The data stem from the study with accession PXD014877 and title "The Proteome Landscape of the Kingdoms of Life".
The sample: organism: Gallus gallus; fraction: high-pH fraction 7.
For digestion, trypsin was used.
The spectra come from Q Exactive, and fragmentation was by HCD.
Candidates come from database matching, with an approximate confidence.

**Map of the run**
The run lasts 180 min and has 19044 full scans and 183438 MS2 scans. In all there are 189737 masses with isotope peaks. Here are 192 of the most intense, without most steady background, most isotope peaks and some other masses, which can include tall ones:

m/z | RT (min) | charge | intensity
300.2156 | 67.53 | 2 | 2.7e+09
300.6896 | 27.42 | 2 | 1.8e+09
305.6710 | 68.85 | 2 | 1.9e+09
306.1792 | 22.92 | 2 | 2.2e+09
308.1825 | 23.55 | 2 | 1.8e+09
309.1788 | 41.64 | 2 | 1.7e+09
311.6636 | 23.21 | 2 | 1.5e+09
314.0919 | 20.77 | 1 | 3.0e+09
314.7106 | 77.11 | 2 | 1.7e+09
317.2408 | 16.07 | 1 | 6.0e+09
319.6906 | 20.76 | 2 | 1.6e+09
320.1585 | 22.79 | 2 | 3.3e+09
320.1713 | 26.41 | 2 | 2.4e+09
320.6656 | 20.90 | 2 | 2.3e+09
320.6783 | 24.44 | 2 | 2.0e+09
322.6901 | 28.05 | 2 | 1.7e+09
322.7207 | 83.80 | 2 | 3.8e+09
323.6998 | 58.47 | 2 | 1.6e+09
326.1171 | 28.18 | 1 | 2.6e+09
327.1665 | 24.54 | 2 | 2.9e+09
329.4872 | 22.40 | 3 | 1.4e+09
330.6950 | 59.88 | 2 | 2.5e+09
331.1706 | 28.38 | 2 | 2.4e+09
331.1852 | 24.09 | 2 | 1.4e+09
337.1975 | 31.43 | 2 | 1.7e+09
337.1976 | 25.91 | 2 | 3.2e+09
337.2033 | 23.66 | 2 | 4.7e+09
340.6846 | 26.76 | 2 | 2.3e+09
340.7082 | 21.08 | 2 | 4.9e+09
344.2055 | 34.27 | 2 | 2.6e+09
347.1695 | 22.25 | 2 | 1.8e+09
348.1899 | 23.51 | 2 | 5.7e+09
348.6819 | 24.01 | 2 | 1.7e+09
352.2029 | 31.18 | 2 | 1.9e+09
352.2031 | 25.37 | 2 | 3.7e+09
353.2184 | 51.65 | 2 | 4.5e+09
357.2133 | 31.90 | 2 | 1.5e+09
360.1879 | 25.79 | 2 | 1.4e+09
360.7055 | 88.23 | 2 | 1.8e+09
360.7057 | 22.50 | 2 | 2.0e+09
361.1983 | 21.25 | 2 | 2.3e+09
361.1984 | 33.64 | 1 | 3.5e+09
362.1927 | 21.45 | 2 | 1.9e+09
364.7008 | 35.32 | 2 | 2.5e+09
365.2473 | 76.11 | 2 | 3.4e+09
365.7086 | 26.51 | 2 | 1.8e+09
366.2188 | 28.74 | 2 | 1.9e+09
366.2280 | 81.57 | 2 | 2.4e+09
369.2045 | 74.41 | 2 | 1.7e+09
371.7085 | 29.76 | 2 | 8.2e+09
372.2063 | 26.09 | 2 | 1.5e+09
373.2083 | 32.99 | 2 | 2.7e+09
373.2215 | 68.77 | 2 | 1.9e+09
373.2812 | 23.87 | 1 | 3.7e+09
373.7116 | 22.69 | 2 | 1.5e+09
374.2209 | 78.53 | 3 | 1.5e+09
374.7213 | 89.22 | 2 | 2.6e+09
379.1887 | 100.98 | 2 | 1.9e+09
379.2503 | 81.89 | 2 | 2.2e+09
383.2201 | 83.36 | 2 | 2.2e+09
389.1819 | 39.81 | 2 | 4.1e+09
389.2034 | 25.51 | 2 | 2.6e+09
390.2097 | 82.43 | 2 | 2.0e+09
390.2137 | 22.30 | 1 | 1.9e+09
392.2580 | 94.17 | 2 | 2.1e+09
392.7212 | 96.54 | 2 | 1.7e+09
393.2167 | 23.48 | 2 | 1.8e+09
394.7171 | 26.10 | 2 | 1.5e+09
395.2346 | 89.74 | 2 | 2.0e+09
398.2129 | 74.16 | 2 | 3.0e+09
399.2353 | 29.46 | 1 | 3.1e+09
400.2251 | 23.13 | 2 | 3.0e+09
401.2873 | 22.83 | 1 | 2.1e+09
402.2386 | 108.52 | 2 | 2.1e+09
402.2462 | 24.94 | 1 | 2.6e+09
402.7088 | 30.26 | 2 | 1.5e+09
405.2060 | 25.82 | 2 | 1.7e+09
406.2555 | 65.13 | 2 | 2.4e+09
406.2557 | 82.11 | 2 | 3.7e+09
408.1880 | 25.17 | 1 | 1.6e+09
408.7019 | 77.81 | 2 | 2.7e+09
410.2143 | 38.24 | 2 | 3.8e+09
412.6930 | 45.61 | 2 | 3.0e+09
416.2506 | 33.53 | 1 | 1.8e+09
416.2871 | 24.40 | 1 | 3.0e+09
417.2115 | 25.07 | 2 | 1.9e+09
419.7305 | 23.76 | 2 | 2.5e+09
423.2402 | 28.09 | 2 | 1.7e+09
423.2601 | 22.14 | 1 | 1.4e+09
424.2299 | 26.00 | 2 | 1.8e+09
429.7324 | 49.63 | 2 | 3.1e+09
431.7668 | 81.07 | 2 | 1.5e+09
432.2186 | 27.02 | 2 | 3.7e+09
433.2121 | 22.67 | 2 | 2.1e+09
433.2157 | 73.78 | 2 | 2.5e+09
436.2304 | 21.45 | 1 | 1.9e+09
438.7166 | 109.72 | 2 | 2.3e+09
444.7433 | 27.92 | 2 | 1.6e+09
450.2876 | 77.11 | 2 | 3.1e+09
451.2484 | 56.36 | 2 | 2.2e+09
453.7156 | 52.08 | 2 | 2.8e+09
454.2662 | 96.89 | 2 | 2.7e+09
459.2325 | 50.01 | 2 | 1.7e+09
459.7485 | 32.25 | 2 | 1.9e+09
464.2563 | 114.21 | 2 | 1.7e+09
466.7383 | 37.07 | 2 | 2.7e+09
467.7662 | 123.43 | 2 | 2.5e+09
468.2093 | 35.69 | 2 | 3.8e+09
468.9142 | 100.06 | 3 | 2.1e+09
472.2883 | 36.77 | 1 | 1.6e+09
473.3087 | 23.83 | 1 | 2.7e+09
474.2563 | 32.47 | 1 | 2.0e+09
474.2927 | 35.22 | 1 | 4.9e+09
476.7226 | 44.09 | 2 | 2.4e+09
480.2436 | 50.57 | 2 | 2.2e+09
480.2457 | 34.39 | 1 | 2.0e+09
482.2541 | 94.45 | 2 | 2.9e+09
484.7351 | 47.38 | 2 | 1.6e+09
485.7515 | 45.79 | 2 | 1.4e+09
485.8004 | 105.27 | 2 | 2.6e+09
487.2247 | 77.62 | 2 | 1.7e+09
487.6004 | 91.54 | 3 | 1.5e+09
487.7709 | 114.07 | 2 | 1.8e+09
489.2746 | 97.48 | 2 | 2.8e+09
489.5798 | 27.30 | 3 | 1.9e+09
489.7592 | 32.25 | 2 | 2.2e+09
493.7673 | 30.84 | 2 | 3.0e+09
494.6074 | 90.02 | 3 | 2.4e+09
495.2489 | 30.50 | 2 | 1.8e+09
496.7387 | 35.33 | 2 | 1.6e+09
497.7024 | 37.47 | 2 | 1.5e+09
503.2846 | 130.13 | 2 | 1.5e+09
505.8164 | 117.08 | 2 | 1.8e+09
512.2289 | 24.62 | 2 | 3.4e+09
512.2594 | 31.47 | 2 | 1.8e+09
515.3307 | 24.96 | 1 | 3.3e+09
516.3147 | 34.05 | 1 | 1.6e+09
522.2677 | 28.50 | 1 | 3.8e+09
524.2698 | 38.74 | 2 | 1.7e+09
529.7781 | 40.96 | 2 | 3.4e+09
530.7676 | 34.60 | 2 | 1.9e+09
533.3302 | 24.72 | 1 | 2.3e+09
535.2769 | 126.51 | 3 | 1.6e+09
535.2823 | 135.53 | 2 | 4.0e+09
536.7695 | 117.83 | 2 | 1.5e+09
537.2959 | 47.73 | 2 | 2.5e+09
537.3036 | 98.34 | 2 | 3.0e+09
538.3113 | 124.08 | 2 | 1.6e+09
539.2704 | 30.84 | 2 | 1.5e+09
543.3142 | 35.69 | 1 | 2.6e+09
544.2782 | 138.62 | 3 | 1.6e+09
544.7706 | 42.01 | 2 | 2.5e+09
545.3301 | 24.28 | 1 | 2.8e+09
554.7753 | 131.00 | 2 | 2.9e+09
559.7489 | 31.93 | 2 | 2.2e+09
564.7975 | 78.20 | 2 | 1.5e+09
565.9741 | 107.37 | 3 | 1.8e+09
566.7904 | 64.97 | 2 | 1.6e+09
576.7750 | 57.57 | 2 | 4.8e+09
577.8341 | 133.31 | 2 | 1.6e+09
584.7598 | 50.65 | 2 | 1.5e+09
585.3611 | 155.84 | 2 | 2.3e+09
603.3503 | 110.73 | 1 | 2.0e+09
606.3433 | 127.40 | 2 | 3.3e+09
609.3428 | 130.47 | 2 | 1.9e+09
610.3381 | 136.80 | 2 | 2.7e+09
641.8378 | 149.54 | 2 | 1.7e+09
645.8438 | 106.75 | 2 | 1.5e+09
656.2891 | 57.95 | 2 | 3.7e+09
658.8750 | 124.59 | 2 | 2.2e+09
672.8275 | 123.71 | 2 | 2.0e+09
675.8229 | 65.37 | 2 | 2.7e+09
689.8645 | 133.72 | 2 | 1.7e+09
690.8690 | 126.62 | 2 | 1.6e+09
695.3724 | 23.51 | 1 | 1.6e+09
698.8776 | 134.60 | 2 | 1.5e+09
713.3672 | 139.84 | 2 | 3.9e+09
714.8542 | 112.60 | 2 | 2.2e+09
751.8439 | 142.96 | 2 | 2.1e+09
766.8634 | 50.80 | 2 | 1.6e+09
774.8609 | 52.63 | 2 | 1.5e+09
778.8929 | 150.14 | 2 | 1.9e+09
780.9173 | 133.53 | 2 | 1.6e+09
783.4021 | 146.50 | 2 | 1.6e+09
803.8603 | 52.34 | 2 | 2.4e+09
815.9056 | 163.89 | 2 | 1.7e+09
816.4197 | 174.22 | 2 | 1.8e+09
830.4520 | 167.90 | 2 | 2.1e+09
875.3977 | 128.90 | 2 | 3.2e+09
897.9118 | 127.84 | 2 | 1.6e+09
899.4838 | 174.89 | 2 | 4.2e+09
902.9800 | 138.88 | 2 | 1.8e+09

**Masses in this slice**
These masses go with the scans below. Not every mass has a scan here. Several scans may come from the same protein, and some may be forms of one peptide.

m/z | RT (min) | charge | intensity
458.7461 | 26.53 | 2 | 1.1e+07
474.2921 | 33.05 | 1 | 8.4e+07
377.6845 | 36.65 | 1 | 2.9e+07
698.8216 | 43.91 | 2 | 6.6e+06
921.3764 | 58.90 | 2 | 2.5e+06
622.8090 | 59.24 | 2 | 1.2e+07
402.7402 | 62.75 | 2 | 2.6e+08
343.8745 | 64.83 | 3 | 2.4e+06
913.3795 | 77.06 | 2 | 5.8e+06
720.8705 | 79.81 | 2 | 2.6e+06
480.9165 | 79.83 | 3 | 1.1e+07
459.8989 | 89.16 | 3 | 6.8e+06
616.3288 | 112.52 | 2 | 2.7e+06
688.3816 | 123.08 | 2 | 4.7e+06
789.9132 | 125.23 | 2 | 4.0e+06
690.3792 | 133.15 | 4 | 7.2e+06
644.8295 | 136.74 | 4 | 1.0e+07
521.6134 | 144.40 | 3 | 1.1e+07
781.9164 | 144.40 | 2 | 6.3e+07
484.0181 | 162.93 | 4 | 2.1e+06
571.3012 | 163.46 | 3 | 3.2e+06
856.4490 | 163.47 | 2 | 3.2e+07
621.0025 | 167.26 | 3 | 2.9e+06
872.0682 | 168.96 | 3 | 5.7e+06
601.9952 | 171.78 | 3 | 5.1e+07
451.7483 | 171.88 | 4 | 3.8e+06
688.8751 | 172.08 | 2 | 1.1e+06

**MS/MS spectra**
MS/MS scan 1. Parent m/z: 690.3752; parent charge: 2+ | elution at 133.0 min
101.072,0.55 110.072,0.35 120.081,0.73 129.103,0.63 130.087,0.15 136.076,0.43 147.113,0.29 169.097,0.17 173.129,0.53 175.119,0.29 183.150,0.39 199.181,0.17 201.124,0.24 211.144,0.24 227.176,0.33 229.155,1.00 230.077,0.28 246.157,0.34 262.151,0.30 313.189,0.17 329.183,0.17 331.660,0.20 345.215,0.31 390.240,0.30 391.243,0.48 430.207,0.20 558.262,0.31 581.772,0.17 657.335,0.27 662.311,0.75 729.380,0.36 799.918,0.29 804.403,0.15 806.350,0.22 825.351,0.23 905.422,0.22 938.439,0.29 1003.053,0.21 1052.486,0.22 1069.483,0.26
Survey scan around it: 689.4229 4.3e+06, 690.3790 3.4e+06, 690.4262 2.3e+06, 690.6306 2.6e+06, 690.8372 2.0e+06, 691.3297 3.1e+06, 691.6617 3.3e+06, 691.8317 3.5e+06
Match: unassigned

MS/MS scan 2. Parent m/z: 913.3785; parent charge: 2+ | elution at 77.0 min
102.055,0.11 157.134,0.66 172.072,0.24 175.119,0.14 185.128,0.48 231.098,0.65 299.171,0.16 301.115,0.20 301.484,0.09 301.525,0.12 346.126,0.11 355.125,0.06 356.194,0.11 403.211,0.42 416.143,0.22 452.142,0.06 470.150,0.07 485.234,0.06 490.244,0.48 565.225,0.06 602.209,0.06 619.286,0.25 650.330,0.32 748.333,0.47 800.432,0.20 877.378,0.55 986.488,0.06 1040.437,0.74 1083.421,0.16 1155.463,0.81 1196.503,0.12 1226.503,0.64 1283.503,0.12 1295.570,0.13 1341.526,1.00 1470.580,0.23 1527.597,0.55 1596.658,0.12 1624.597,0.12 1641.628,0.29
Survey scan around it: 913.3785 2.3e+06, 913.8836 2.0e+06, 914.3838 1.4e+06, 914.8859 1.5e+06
Match: ALNGEDADYEEESPMR
Est. probability: 99%
Fragment matches: immonium E at 102.06, a2 at 157.13, internal NG at 172.07, y1 at 175.12, b2 at 185.13, b3 at 299.17, internal NGE at 301.12, internal EES at 346.13, b4 at 356.19, y3 at 403.21, internal NGED at 416.14, b5 at 485.23, y4 at 490.24, y5 at 619.29, y6 at 748.33, y7 at 877.38, y8 at 1040.44, y9 at 1155.46, y10 at 1226.50, y11 at 1341.53, y12 at 1470.58, y13 at 1527.60, y14-NH3 at 1624.60, y14 at 1641.63

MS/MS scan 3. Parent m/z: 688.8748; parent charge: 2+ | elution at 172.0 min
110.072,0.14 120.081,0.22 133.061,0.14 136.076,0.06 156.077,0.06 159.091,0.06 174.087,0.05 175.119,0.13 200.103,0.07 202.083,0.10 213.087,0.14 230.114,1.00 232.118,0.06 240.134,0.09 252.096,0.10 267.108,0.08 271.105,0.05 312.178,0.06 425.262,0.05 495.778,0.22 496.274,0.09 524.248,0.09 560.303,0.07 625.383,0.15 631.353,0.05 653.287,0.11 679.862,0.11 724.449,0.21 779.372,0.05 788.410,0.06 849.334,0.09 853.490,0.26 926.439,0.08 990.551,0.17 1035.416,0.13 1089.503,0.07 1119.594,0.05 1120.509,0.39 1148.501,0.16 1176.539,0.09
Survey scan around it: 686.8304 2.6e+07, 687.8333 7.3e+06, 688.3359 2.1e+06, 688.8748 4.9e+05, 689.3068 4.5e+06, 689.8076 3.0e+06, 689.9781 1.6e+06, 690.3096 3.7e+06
Match: GSLEHEVSILHR
Est. probability: 90%
Fragment matches: immonium H at 110.07, y1 at 175.12, b3-H2O at 240.13, y2 at 312.18, y3 at 425.26, y8 2+ at 495.78, b5 at 524.25, y9 2+ at 560.30, y5 at 625.38, b6 at 653.29, precursor-H2O 2+ at 679.86, y6 at 724.45, y7 at 853.49, y8 at 990.55, y9 at 1119.59

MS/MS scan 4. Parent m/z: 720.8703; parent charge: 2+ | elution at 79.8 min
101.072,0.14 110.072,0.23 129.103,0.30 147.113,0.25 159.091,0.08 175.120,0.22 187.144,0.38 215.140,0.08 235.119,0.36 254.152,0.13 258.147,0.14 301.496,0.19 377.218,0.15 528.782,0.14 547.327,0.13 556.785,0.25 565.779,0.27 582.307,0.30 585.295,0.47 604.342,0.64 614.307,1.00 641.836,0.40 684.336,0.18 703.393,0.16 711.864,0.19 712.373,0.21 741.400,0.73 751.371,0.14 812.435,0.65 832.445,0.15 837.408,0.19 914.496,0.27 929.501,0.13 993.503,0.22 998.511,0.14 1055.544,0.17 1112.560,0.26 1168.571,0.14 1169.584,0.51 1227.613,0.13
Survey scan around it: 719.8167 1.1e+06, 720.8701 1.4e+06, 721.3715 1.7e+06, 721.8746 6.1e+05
Match: GTLGGGWAHGGITTR
Est. probability: 99%
Fragment matches: immonium H at 110.07, immonium W at 159.09, y1 at 175.12, internal TL-CO at 187.14, internal TL at 215.14, b3-H2O at 254.15, y3 at 377.22, y5 at 547.33, y11 2+ at 556.79, y12 2+ at 585.30, y6 at 604.34, y13 2+ at 641.84, precursor-H2O 2+ at 711.86, y7 at 741.40, y8 at 812.44, b9 at 837.41, y9 at 998.51, y10 at 1055.54, y11 at 1112.56, y12 at 1169.58

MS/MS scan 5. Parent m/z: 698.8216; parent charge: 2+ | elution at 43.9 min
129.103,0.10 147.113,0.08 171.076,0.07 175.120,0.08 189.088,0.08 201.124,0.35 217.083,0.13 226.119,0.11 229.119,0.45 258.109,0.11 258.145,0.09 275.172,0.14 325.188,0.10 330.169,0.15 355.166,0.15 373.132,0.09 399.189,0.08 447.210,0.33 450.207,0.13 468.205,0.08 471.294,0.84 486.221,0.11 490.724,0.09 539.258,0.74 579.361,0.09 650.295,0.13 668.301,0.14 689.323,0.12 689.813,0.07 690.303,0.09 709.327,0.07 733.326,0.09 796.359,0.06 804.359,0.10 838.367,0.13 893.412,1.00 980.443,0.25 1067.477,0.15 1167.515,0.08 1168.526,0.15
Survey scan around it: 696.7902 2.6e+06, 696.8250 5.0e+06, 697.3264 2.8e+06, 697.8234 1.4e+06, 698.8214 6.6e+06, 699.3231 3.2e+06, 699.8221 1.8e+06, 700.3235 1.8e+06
Match: LDTSSPQEPSGHAA
Est. probability: 99%
Fragment matches: internal TS-H2O at 171.08, internal TS at 189.09, a2 at 201.12, internal DT at 217.08, internal PQ at 226.12, b2 at 229.12, internal QE at 258.11, b3 at 330.17, b4-H2O at 399.19, y9 2+ at 447.21, b5-H2O at 486.22, y10 2+ at 490.72, y6 at 539.26, y7-H2O at 650.30, y7 at 668.30, precursor-H2O 2+ at 689.81, precursor-NH3 2+ at 690.30, y8 at 796.36, y9 at 893.41, y10 at 980.44, y11 at 1067.48, y12 at 1168.53

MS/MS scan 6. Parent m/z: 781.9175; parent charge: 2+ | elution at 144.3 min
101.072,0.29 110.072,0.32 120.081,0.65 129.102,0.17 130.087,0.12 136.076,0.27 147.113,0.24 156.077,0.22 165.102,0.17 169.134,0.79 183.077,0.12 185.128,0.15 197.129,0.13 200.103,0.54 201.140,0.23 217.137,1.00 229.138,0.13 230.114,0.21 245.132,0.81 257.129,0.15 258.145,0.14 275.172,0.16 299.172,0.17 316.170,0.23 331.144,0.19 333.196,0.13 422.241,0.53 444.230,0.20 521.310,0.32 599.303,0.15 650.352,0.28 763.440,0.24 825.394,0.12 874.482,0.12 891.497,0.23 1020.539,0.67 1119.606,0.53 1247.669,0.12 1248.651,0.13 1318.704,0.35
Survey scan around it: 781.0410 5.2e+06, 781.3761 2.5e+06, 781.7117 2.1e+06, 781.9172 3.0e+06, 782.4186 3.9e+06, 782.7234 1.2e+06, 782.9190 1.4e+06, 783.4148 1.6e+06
Match: LMAQVEQLEVFQK
Est. probability: 99%
Fragment matches: immonium Q at 101.07, immonium F at 120.08, y1-H2O at 129.10, y1-NH3 at 130.09, y1 at 147.11, internal AQ at 200.10, a2 at 217.14, b2 at 245.13, y2-NH3 at 258.15, y2 at 275.17, internal AQV at 299.17, b3 at 316.17, internal MAQ at 331.14, y3 at 422.24, b4 at 444.23, y4 at 521.31, y5 at 650.35, y6 at 763.44, y7 at 891.50, y8 at 1020.54, y9 at 1119.61, y10 at 1247.67, y11 at 1318.70

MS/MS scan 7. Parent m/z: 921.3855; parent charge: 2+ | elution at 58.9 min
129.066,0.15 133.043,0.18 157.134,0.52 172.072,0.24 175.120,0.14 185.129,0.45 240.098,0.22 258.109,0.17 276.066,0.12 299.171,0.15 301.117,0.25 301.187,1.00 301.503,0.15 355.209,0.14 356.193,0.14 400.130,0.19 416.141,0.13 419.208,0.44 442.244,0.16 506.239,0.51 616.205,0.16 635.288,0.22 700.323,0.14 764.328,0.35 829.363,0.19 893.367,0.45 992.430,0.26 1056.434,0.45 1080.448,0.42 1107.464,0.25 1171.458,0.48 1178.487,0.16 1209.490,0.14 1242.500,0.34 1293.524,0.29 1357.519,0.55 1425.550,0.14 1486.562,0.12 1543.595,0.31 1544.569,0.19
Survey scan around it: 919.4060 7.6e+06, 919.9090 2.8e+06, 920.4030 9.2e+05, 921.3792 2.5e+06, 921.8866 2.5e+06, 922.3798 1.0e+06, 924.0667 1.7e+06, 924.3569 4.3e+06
Compared with scan 2, this peptide measures about 16.01 Da heavier. Recurring here: that scan's b2, b3, b4 and y1. Moved by the same mass: scan 2's y5 to 635.29, y8 to 1056.43, y9 to 1171.46, y10 to 1242.50, y11 to 1357.52.
Match: ALNGEDADYEEESPM(ox)R
Est. probability: 90%
Fragment matches: a2 at 157.13, internal NG at 172.07, y1 at 175.12, b2 at 185.13, b3 at 299.17, internal NGE at 301.12, y3-CH4SO at 355.21, b4 at 356.19, internal NGED at 416.14, y3 at 419.21, y4-CH4SO at 442.24, y4 at 506.24, y5 at 635.29, y6-CH4SO at 700.32, y6 at 764.33, y7 at 893.37, y8-CH4SO at 992.43, y8 at 1056.43, y9-CH4SO at 1107.46, y9 at 1171.46, y10 at 1242.50, y11-CH4SO at 1293.52, y11 at 1357.52, y12 at 1486.56, y13 at 1543.60

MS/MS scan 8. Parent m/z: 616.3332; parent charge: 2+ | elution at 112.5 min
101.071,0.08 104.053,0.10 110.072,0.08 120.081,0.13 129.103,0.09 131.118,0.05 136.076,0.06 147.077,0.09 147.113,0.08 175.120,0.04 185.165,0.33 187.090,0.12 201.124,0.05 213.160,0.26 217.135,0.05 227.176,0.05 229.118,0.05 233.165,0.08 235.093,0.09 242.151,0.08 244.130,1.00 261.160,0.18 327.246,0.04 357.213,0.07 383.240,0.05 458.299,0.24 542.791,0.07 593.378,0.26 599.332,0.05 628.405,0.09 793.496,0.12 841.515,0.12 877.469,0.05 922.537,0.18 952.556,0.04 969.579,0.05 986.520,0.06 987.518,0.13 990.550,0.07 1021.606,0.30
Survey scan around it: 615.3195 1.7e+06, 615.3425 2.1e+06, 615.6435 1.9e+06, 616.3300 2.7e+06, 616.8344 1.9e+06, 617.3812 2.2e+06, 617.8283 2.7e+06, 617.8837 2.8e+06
Match: MMQGGVGIPTIK
Est. probability: 90%
Fragment matches: immonium Q at 101.07, immonium M at 104.05, y1-H2O at 129.10, y1 at 147.11, a2 at 235.09, y4 at 458.30, y6 at 628.41, y9 at 841.52, y10-NH3 at 952.56, y10 at 969.58

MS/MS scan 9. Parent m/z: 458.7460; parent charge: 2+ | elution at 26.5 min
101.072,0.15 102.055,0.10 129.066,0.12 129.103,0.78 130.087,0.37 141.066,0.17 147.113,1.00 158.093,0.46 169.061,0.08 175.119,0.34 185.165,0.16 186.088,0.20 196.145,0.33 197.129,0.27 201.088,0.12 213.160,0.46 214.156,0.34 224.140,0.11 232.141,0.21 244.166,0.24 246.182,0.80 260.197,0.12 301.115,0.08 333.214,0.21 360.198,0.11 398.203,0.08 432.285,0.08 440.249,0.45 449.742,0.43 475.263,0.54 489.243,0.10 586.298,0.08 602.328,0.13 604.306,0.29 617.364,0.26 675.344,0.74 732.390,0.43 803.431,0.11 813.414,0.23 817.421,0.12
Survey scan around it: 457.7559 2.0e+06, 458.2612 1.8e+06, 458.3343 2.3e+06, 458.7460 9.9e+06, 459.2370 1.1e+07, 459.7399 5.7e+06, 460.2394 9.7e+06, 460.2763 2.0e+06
Match: QIAEGAATR
Est. probability: 99%
Fragment matches: a1 at 101.07, immonium E at 102.06, y1-NH3 at 158.09, y1 at 175.12, a2 at 214.16, b2-H2O at 224.14, precursor-H2O 2+ at 449.74, y5 at 475.26, y6-H2O at 586.30, y6 at 604.31, y7 at 675.34

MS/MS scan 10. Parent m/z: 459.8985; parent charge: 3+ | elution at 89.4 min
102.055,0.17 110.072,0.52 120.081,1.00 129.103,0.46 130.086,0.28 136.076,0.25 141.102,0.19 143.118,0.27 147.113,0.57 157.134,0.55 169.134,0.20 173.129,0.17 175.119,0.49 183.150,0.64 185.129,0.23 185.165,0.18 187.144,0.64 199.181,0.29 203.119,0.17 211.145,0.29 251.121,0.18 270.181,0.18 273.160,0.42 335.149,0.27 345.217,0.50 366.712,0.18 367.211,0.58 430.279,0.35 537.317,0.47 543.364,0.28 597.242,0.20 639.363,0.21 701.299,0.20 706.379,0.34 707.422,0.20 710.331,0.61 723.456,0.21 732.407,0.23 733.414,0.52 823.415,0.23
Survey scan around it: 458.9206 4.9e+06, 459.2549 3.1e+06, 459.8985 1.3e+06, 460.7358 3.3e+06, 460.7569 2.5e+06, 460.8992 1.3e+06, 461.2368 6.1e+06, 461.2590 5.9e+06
Match: no reliable match

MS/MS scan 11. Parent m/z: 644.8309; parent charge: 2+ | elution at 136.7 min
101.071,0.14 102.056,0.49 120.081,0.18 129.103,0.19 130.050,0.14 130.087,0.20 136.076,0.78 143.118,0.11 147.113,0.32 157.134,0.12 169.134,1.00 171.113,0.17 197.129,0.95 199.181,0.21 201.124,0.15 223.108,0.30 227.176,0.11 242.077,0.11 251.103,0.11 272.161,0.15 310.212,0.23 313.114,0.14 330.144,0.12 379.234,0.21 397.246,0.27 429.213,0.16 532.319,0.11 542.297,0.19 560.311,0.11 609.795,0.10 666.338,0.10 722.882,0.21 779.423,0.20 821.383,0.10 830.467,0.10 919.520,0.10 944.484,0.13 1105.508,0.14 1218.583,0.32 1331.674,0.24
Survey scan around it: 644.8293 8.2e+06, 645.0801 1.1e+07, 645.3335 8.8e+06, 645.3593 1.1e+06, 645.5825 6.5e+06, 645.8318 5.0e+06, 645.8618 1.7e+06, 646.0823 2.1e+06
Match: no reliable match

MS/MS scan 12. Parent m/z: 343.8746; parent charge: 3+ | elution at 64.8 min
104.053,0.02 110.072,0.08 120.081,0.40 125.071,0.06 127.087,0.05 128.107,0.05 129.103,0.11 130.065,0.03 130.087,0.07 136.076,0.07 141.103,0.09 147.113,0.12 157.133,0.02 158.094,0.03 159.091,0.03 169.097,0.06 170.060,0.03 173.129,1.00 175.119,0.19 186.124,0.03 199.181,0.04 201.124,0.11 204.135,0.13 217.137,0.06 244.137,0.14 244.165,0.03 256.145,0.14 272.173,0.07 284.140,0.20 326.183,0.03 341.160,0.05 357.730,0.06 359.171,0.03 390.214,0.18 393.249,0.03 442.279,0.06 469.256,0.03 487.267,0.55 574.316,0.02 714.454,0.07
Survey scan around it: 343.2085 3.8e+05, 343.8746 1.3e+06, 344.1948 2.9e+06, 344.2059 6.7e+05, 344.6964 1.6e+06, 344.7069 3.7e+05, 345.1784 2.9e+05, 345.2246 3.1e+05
Match: FPAPK(cam)ATLK
Est. probability: 35%
Fragment matches: immonium F at 120.08, y1-H2O at 129.10, y1-NH3 at 130.09, y1 at 147.11, a2 at 217.14, b6-H2O 2+ at 326.18, y6 2+ at 357.73, y7 2+ at 393.25, y6 at 714.45

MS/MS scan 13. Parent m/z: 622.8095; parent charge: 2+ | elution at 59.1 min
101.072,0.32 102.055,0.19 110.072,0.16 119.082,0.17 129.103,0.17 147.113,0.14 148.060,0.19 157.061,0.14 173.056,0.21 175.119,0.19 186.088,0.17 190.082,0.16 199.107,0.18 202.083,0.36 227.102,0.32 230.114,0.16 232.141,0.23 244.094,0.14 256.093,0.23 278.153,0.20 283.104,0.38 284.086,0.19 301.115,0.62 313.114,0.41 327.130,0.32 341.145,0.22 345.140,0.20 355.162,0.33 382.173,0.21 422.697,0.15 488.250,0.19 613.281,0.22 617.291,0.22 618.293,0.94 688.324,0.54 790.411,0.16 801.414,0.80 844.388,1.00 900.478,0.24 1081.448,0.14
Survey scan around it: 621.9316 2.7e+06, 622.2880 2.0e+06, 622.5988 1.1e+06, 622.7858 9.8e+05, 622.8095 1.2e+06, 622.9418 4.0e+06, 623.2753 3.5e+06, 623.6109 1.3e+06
Match: ADSAVLAESPER
Est. probability: 99%
Fragment matches: immonium E at 102.06, y1 at 175.12, b3-H2O at 256.09, b4-H2O at 327.13, b4 at 345.14, y4 at 488.25, y5 at 617.29, y6 at 688.32, y7 at 801.41, b9 at 844.39, y8 at 900.48

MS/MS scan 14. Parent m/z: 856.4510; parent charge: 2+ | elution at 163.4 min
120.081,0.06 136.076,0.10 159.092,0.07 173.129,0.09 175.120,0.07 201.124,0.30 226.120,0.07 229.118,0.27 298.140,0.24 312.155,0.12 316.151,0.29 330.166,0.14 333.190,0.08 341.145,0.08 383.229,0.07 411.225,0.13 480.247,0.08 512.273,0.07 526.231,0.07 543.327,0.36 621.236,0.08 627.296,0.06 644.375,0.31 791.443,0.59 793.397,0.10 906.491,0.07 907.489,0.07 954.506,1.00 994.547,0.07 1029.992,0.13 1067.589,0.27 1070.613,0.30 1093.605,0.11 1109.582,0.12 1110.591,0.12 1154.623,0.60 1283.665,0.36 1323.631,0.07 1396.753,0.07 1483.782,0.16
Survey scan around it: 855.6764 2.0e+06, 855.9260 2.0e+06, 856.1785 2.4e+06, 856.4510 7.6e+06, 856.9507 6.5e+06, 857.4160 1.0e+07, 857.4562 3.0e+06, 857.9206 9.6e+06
Match: VESLESLYFTPIASR
Est. probability: 99%
Fragment matches: immonium F at 120.08, immonium Y at 136.08, y1 at 175.12, a2 at 201.12, b2 at 229.12, b3-H2O at 298.14, internal ESL-H2O at 312.16, b3 at 316.15, internal ESL at 330.17, y3 at 333.19, internal TPIA at 383.23, b4-H2O at 411.23, y5 at 543.33, b6-H2O at 627.30, y6 at 644.38, y7 at 791.44, y8 at 954.51, y9 at 1067.59, y10 at 1154.62, y11 at 1283.67, y12 at 1396.75, y13 at 1483.78

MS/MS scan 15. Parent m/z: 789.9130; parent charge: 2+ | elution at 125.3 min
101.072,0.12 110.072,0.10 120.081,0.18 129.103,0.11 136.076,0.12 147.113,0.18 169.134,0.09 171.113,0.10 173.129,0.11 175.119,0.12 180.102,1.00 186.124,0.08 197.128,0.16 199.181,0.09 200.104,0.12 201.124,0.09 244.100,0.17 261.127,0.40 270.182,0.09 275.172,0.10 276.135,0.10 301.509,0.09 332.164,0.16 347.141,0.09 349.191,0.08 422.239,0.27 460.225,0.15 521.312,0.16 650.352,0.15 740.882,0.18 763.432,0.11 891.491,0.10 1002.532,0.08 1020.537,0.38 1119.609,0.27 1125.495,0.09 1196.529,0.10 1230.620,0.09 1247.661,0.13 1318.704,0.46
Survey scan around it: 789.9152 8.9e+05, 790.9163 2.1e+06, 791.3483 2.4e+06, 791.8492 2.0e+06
Against scan 6, this peptide measures about 15.99 Da heavier. The peaks in common include that scan's y4, y5, y6, y7, y8, y9, y10 and y11. Moved by the same mass: that scan's b2 to 261.13, b3 to 332.16, b4 to 460.23.
Match: LM(ox)AQVEQLEVFQK
Est. probability: 99%
Fragment matches: immonium Q at 101.07, immonium F at 120.08, y1-H2O at 129.10, y1 at 147.11, b2-CH4SO at 197.13, internal AQ at 200.10, b2 at 261.13, y2 at 275.17, internal FQ at 276.14, b3 at 332.16, internal M(ox)AQ at 347.14, y3 at 422.24, b4 at 460.23, y4 at 521.31, y5 at 650.35, y6 at 763.43, y7 at 891.49, y8-H2O at 1002.53, y8 at 1020.54, y9 at 1119.61, y10 at 1247.66, y11 at 1318.70

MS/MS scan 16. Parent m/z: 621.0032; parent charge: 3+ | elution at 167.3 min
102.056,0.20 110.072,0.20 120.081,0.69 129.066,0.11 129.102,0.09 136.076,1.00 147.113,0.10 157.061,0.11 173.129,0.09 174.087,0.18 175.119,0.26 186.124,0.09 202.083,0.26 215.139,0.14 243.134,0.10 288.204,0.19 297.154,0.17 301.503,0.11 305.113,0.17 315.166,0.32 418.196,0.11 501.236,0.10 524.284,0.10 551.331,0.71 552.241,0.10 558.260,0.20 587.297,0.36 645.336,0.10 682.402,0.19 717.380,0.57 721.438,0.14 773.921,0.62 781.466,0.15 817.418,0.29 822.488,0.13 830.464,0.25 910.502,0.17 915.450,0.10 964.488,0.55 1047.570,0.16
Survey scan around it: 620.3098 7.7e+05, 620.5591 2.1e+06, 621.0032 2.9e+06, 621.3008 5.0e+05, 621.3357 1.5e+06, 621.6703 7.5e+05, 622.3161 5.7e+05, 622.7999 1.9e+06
Match: NSLLGSLEHEVSILH(cam)R
Est. probability: 70%
Fragment matches: immonium E at 102.06, immonium H at 110.07, a2 at 174.09, y1 at 175.12, b2 at 202.08, b3-H2O at 297.15, b3 at 315.17, y8 2+ at 524.28, y5 at 682.40, y12 2+ at 717.38, y13 2+ at 773.92, y6 at 781.47, y14 2+ at 830.46, y8 at 1047.57

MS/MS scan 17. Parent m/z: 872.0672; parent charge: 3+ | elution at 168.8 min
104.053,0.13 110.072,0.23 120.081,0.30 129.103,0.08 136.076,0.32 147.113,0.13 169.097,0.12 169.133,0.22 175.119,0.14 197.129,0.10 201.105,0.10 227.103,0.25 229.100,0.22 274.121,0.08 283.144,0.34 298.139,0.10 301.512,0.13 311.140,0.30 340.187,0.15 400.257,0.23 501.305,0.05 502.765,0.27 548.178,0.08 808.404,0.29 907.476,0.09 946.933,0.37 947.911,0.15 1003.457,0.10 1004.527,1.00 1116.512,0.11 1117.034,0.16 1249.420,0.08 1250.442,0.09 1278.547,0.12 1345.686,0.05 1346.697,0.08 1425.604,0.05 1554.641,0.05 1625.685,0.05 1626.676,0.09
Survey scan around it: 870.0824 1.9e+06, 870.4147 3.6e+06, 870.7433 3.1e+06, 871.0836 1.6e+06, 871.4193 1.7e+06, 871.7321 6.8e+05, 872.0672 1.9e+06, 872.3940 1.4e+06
Match: ATDENTADC(cam)MASPMIPVFC(cam)TPGVK with an M+2 precursor
Est. probability: 75%
Next best: ATDEN(deam)TADC(cam)MASPMIPVFC(cam)TPGVK with an M+1 precursor [15%]
Either deamidation, or the instrument picked a heavier isotope.
Fragment matches under the best match: immonium M at 104.05, immonium F at 120.08, y1-H2O at 129.10, y1 at 147.11, internal PV-CO at 169.13, internal PV at 197.13, internal PM-CO at 201.11, internal PM at 229.10, y4 at 400.26, y5 at 501.31, y9 2+ at 502.77, y7 at 808.40, y8 at 907.48, y17-NH3 2+ at 946.93, y9 at 1004.53, b12-NH3 at 1250.44

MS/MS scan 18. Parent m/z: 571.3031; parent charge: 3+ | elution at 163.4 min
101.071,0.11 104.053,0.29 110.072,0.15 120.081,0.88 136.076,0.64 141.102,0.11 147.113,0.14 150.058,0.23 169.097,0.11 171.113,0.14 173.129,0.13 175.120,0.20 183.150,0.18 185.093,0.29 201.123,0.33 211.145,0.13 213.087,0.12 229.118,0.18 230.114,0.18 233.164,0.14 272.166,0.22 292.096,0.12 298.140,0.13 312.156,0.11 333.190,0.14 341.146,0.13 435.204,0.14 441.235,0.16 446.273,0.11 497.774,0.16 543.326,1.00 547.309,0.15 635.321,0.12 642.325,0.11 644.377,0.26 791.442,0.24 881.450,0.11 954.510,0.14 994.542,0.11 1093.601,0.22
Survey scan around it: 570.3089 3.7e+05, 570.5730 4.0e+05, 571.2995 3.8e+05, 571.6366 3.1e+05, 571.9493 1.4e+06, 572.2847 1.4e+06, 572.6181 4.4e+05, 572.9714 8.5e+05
Same neutral mass as scan 14, at another charge and at about the same time. Recurring here: that scan's b2, y1, y3, y5, y6, y7 and y8.
Match: VESLESLYFTPIASR
Est. probability: 99%
Fragment matches: immonium F at 120.08, immonium Y at 136.08, y1 at 175.12, internal PI-CO at 183.15, a2 at 201.12, internal PI at 211.15, b2 at 229.12, y5 2+ at 272.17, b3-H2O at 298.14, y3 at 333.19, y4 at 446.27, y5 at 543.33, y6 at 644.38, y7 at 791.44, y8 at 954.51

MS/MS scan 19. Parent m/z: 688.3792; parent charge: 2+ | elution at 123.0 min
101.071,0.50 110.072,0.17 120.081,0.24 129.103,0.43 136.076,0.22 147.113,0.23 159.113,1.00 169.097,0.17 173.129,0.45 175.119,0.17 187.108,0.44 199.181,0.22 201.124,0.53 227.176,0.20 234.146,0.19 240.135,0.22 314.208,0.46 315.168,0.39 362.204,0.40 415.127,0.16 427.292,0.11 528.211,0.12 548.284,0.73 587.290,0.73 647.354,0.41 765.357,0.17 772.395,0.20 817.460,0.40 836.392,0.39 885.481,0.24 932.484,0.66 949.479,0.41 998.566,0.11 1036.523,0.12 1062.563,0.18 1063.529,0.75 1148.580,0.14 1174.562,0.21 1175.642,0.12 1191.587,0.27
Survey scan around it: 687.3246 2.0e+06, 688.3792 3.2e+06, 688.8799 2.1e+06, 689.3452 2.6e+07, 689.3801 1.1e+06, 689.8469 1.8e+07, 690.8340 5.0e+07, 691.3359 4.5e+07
Match: TVLLLADQM(ox)ISR
Est. probability: 75%
Next best: TVLLLADQM(ox)LSR [5%]
The I/L forms fit the peaks equally well.
Fragment matches under the best match: immonium Q at 101.07, a2 at 173.13, y1 at 175.12, b2 at 201.12, b3 at 314.21, b4 at 427.29, y6 at 765.36, y7-CH4SO at 772.40, y7 at 836.39, y8-CH4SO at 885.48, y8 at 949.48, y9-CH4SO at 998.57, y9 at 1062.56, y10 at 1175.64
Likely interfering peptide: SVQMDGLVWGASK, charge 2, m/z 689.35; its peaks: y1 at 147.11, b2 at 187.11, y2 at 234.15, b3 at 315.17, y4 at 362.20, y5 at 548.28, y6 at 647.35, y8 at 817.46, y9 at 932.48, y10 at 1063.53, y11 at 1191.59

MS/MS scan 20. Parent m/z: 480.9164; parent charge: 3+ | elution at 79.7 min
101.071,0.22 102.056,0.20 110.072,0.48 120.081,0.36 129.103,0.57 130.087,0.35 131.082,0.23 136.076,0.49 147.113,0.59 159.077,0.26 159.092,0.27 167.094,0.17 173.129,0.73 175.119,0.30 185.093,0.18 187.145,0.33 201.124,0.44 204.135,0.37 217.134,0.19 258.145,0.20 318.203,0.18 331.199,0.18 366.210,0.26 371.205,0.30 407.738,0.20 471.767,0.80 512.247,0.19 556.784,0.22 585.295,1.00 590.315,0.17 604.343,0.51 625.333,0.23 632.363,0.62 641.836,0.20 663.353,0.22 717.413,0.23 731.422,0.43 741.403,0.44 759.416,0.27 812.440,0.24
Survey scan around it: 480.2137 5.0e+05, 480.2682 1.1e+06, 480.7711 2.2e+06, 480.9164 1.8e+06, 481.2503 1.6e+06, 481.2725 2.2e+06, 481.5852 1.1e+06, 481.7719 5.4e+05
Same neutral mass as scan 4, in a different charge state and at about the same time. The peaks in common include scan 4's y1, y6, y7, y8, y11 2+, y12 2+ and y13 2+.
Match: GTLGGGWAHGGITTR
Est. probability: 99%
Fragment matches: immonium H at 110.07, a2 at 131.08, b2 at 159.08, immonium W at 159.09, y1 at 175.12, y7 2+ at 371.21, y11 2+ at 556.78, y12 2+ at 585.30, y6 at 604.34, y13 2+ at 641.84, y7 at 741.40, y8 at 812.44

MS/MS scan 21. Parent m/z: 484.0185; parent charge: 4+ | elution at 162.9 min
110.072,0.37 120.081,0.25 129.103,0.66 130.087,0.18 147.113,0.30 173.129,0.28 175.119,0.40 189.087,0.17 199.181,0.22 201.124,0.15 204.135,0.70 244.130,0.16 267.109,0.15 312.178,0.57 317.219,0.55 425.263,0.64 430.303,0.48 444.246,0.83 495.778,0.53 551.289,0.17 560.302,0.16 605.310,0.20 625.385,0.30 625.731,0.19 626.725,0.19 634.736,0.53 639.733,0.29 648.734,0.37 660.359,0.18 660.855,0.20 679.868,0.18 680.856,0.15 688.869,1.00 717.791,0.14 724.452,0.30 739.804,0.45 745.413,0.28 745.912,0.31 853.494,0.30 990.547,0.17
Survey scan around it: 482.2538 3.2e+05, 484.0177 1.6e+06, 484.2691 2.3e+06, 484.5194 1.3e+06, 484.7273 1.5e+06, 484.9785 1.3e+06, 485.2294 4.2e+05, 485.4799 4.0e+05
Relative to scan 3, this peptide measures about 556.31 Da heavier. Recurring here: that scan's y2, y3, y5, y6, y7, y8, y8 2+ and y9 2+.
Match: KN(deam)SLLGSLEHEVSILHR
Est. probability: 98%
Fragment matches: immonium H at 110.07, internal SL-CO at 173.13, y1 at 175.12, internal SL at 201.12, b2 at 244.13, internal EH at 267.11, y2 at 312.18, y3 at 425.26, b4 at 444.25, y8 2+ at 495.78, y9-H2O 2+ at 551.29, y9 2+ at 560.30, b11 2+ at 605.31, y5 at 625.39, y11 2+ at 660.36, y12-H2O 2+ at 679.87, y12 2+ at 688.87, y6 at 724.45, y13 2+ at 745.41, y13 2+ M+1 at 745.91, y7 at 853.49, y8 at 990.55

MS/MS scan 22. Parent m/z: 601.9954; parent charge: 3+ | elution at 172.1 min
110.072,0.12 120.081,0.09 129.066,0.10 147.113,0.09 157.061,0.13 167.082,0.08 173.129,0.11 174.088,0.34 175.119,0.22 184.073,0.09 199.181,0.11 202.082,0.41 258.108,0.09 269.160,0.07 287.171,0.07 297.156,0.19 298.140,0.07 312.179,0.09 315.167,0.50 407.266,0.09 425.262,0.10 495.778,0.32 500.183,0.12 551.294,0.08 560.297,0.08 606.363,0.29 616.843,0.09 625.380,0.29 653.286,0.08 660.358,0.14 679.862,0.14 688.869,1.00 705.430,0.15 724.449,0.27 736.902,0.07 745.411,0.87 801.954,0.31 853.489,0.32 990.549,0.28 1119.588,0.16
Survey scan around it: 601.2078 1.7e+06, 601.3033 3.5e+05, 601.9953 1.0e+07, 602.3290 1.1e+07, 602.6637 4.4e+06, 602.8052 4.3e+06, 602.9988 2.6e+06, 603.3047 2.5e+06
Compared with scan 3, this peptide measures about 427.23 Da heavier. Shared peaks include that scan's y3, y5, y6, y7, y8, y8 2+, y9 and y9 2+.
Match: NSLLGSLEHEVSILHR
Est. probability: 99%
Fragment matches: immonium H at 110.07, a2 at 174.09, y1 at 175.12, b2-H2O at 184.07, b2 at 202.08, a3 at 287.17, b3-H2O at 297.16, b3-NH3 at 298.14, y2 at 312.18, b3 at 315.17, y3 at 425.26, y8 2+ at 495.78, y9-H2O 2+ at 551.29, y9 2+ at 560.30, y10 2+ at 616.84, y5 at 625.38, y11 2+ at 660.36, y12-H2O 2+ at 679.86, y12 2+ at 688.87, y6 at 724.45, y13-NH3 2+ at 736.90, y13 2+ at 745.41, y14 2+ at 801.95, y7 at 853.49, y8 at 990.55, y9 at 1119.59

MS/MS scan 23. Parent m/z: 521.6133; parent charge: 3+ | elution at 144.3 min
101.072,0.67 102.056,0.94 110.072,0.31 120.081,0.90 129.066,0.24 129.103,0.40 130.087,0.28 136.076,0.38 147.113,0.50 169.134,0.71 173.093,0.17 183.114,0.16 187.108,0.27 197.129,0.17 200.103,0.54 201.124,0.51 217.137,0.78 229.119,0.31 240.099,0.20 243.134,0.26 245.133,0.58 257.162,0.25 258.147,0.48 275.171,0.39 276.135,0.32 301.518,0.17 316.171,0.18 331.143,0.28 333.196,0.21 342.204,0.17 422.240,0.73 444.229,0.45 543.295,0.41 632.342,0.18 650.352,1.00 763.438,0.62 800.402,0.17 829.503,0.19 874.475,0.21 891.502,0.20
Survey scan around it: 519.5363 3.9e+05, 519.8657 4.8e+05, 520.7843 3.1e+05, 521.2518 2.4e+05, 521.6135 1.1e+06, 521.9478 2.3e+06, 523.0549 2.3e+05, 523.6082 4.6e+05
Same neutral mass as scan 6, in a different charge state and at about the same time. The peaks in common include scan 6's b3, b4, y1, y2, y3, y5, y6 and y7.
Match: LMAQVEQLEVFQK
Est. probability: 99%
Fragment matches: immonium Q at 101.07, immonium E at 102.06, immonium F at 120.08, y1-H2O at 129.10, y1-NH3 at 130.09, y1 at 147.11, internal AQ at 200.10, internal VE-CO at 201.12, a2 at 217.14, internal VE at 229.12, internal LE at 243.13, b2 at 245.13, y2-H2O at 257.16, y2-NH3 at 258.15, y2 at 275.17, internal FQ at 276.14, b3 at 316.17, internal MAQ at 331.14, internal LEV at 342.20, y3 at 422.24, b4 at 444.23, b5 at 543.30, y5-H2O at 632.34, y5 at 650.35, y6 at 763.44, b7 at 800.40, y7-NH3 at 874.48, y7 at 891.50

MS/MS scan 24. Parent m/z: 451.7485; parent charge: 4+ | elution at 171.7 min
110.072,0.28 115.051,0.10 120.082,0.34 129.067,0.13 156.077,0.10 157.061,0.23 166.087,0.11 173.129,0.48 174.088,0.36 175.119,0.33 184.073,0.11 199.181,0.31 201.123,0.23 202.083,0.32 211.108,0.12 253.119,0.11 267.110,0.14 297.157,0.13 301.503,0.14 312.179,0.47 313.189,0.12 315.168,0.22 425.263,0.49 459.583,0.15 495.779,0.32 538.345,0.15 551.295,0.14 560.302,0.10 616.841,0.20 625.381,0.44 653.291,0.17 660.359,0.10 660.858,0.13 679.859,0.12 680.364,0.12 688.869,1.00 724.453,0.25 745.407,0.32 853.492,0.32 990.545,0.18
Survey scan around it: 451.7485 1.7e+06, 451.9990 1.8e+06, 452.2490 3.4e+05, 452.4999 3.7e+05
Same neutral mass as scan 22, at another charge and at about the same time. Shared peaks include scan 22's y7, y8, y8 2+, y9 2+, y10 2+, y11 2+, y12 2+ and y13 2+.
Match: NSLLGSLEHEVSILHR
Est. probability: 99%
Fragment matches: immonium H at 110.07, internal SL-CO at 173.13, a2 at 174.09, y1 at 175.12, b2-H2O at 184.07, internal SL at 201.12, b2 at 202.08, internal EH at 267.11, b3-H2O at 297.16, y2 at 312.18, y5 2+ at 313.19, b3 at 315.17, y3 at 425.26, y12 3+ at 459.58, y8 2+ at 495.78, y4 at 538.35, y9-H2O 2+ at 551.30, y9 2+ at 560.30, y10 2+ at 616.84, y5 at 625.38, y11 2+ at 660.36, y11 2+ M+1 at 660.86, y12-H2O 2+ at 679.86, y12-NH3 2+ at 680.36, y12 2+ at 688.87, y6 at 724.45, y13 2+ at 745.41, y7 at 853.49, y8 at 990.55

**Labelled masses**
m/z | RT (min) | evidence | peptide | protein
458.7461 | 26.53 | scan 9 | QIAEGAATR | NUMA
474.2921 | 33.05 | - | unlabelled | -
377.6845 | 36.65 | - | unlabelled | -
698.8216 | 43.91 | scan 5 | LDTSSPQEPSGHAA | NUMA
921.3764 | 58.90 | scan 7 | ALNGEDADYEEESPM(ox)R | SKA3
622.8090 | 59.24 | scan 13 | ADSAVLAESPER | SKA3
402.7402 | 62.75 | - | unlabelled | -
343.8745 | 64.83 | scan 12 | FPAPK(cam)ATLK (only a guess) | NUMA, if the peptide is right
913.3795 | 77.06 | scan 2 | ALNGEDADYEEESPMR | SKA3
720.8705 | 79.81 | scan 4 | GTLGGGWAHGGITTR | NUMA
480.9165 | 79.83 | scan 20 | GTLGGGWAHGGITTR | NUMA
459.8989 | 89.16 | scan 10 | unlabelled | -
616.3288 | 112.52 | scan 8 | MMQGGVGIPTIK | csnk1da (or a close relative)
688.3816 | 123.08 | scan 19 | TVLLLADQM(ox)ISR (uncertain) | csnk1da (or a close relative), if the peptide is right
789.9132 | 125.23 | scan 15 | LM(ox)AQVEQLEVFQK | NUMA
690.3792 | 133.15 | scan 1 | unlabelled | -
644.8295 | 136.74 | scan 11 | unlabelled | -
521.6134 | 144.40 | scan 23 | LMAQVEQLEVFQK | NUMA
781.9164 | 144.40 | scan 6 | LMAQVEQLEVFQK | NUMA
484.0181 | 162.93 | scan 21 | KN(deam)SLLGSLEHEVSILHR | NUMA
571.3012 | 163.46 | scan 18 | VESLESLYFTPIASR | NUMA
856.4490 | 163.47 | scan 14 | VESLESLYFTPIASR | NUMA
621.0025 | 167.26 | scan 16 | NSLLGSLEHEVSILH(cam)R (uncertain) | NUMA, if the peptide is right
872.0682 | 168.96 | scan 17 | ATDENTADC(cam)MASPMIPVFC(cam)TPGVK with an M+2 precursor (uncertain) | SKA3
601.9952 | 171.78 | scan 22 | NSLLGSLEHEVSILHR | NUMA
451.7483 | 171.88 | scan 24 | NSLLGSLEHEVSILHR | NUMA
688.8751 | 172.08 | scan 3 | GSLEHEVSILHR | NUMA

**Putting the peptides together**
- Scans 2, 7, 13 and 17: 3 peptides of Spindle and kinetochore associated complex subunit 3 (SKA3, A0A8V0XP12). These scans cover residues 28-43, 283-306 and 311-322 of its 483 residues.
- Scans 3, 4, 5, 6, 9, 14, 15, 18, 20, 21, 22, 23 and 24: 8 peptides of Nuclear mitotic apparatus protein (NUMA, D8MIU8). These scans cover residues 1236-1252, 1546-1558, 1777-1791, 1882-1895, 1998-2006 and 2008-2022 of its 2141 residues. Scans 12 and 16 may belong here too.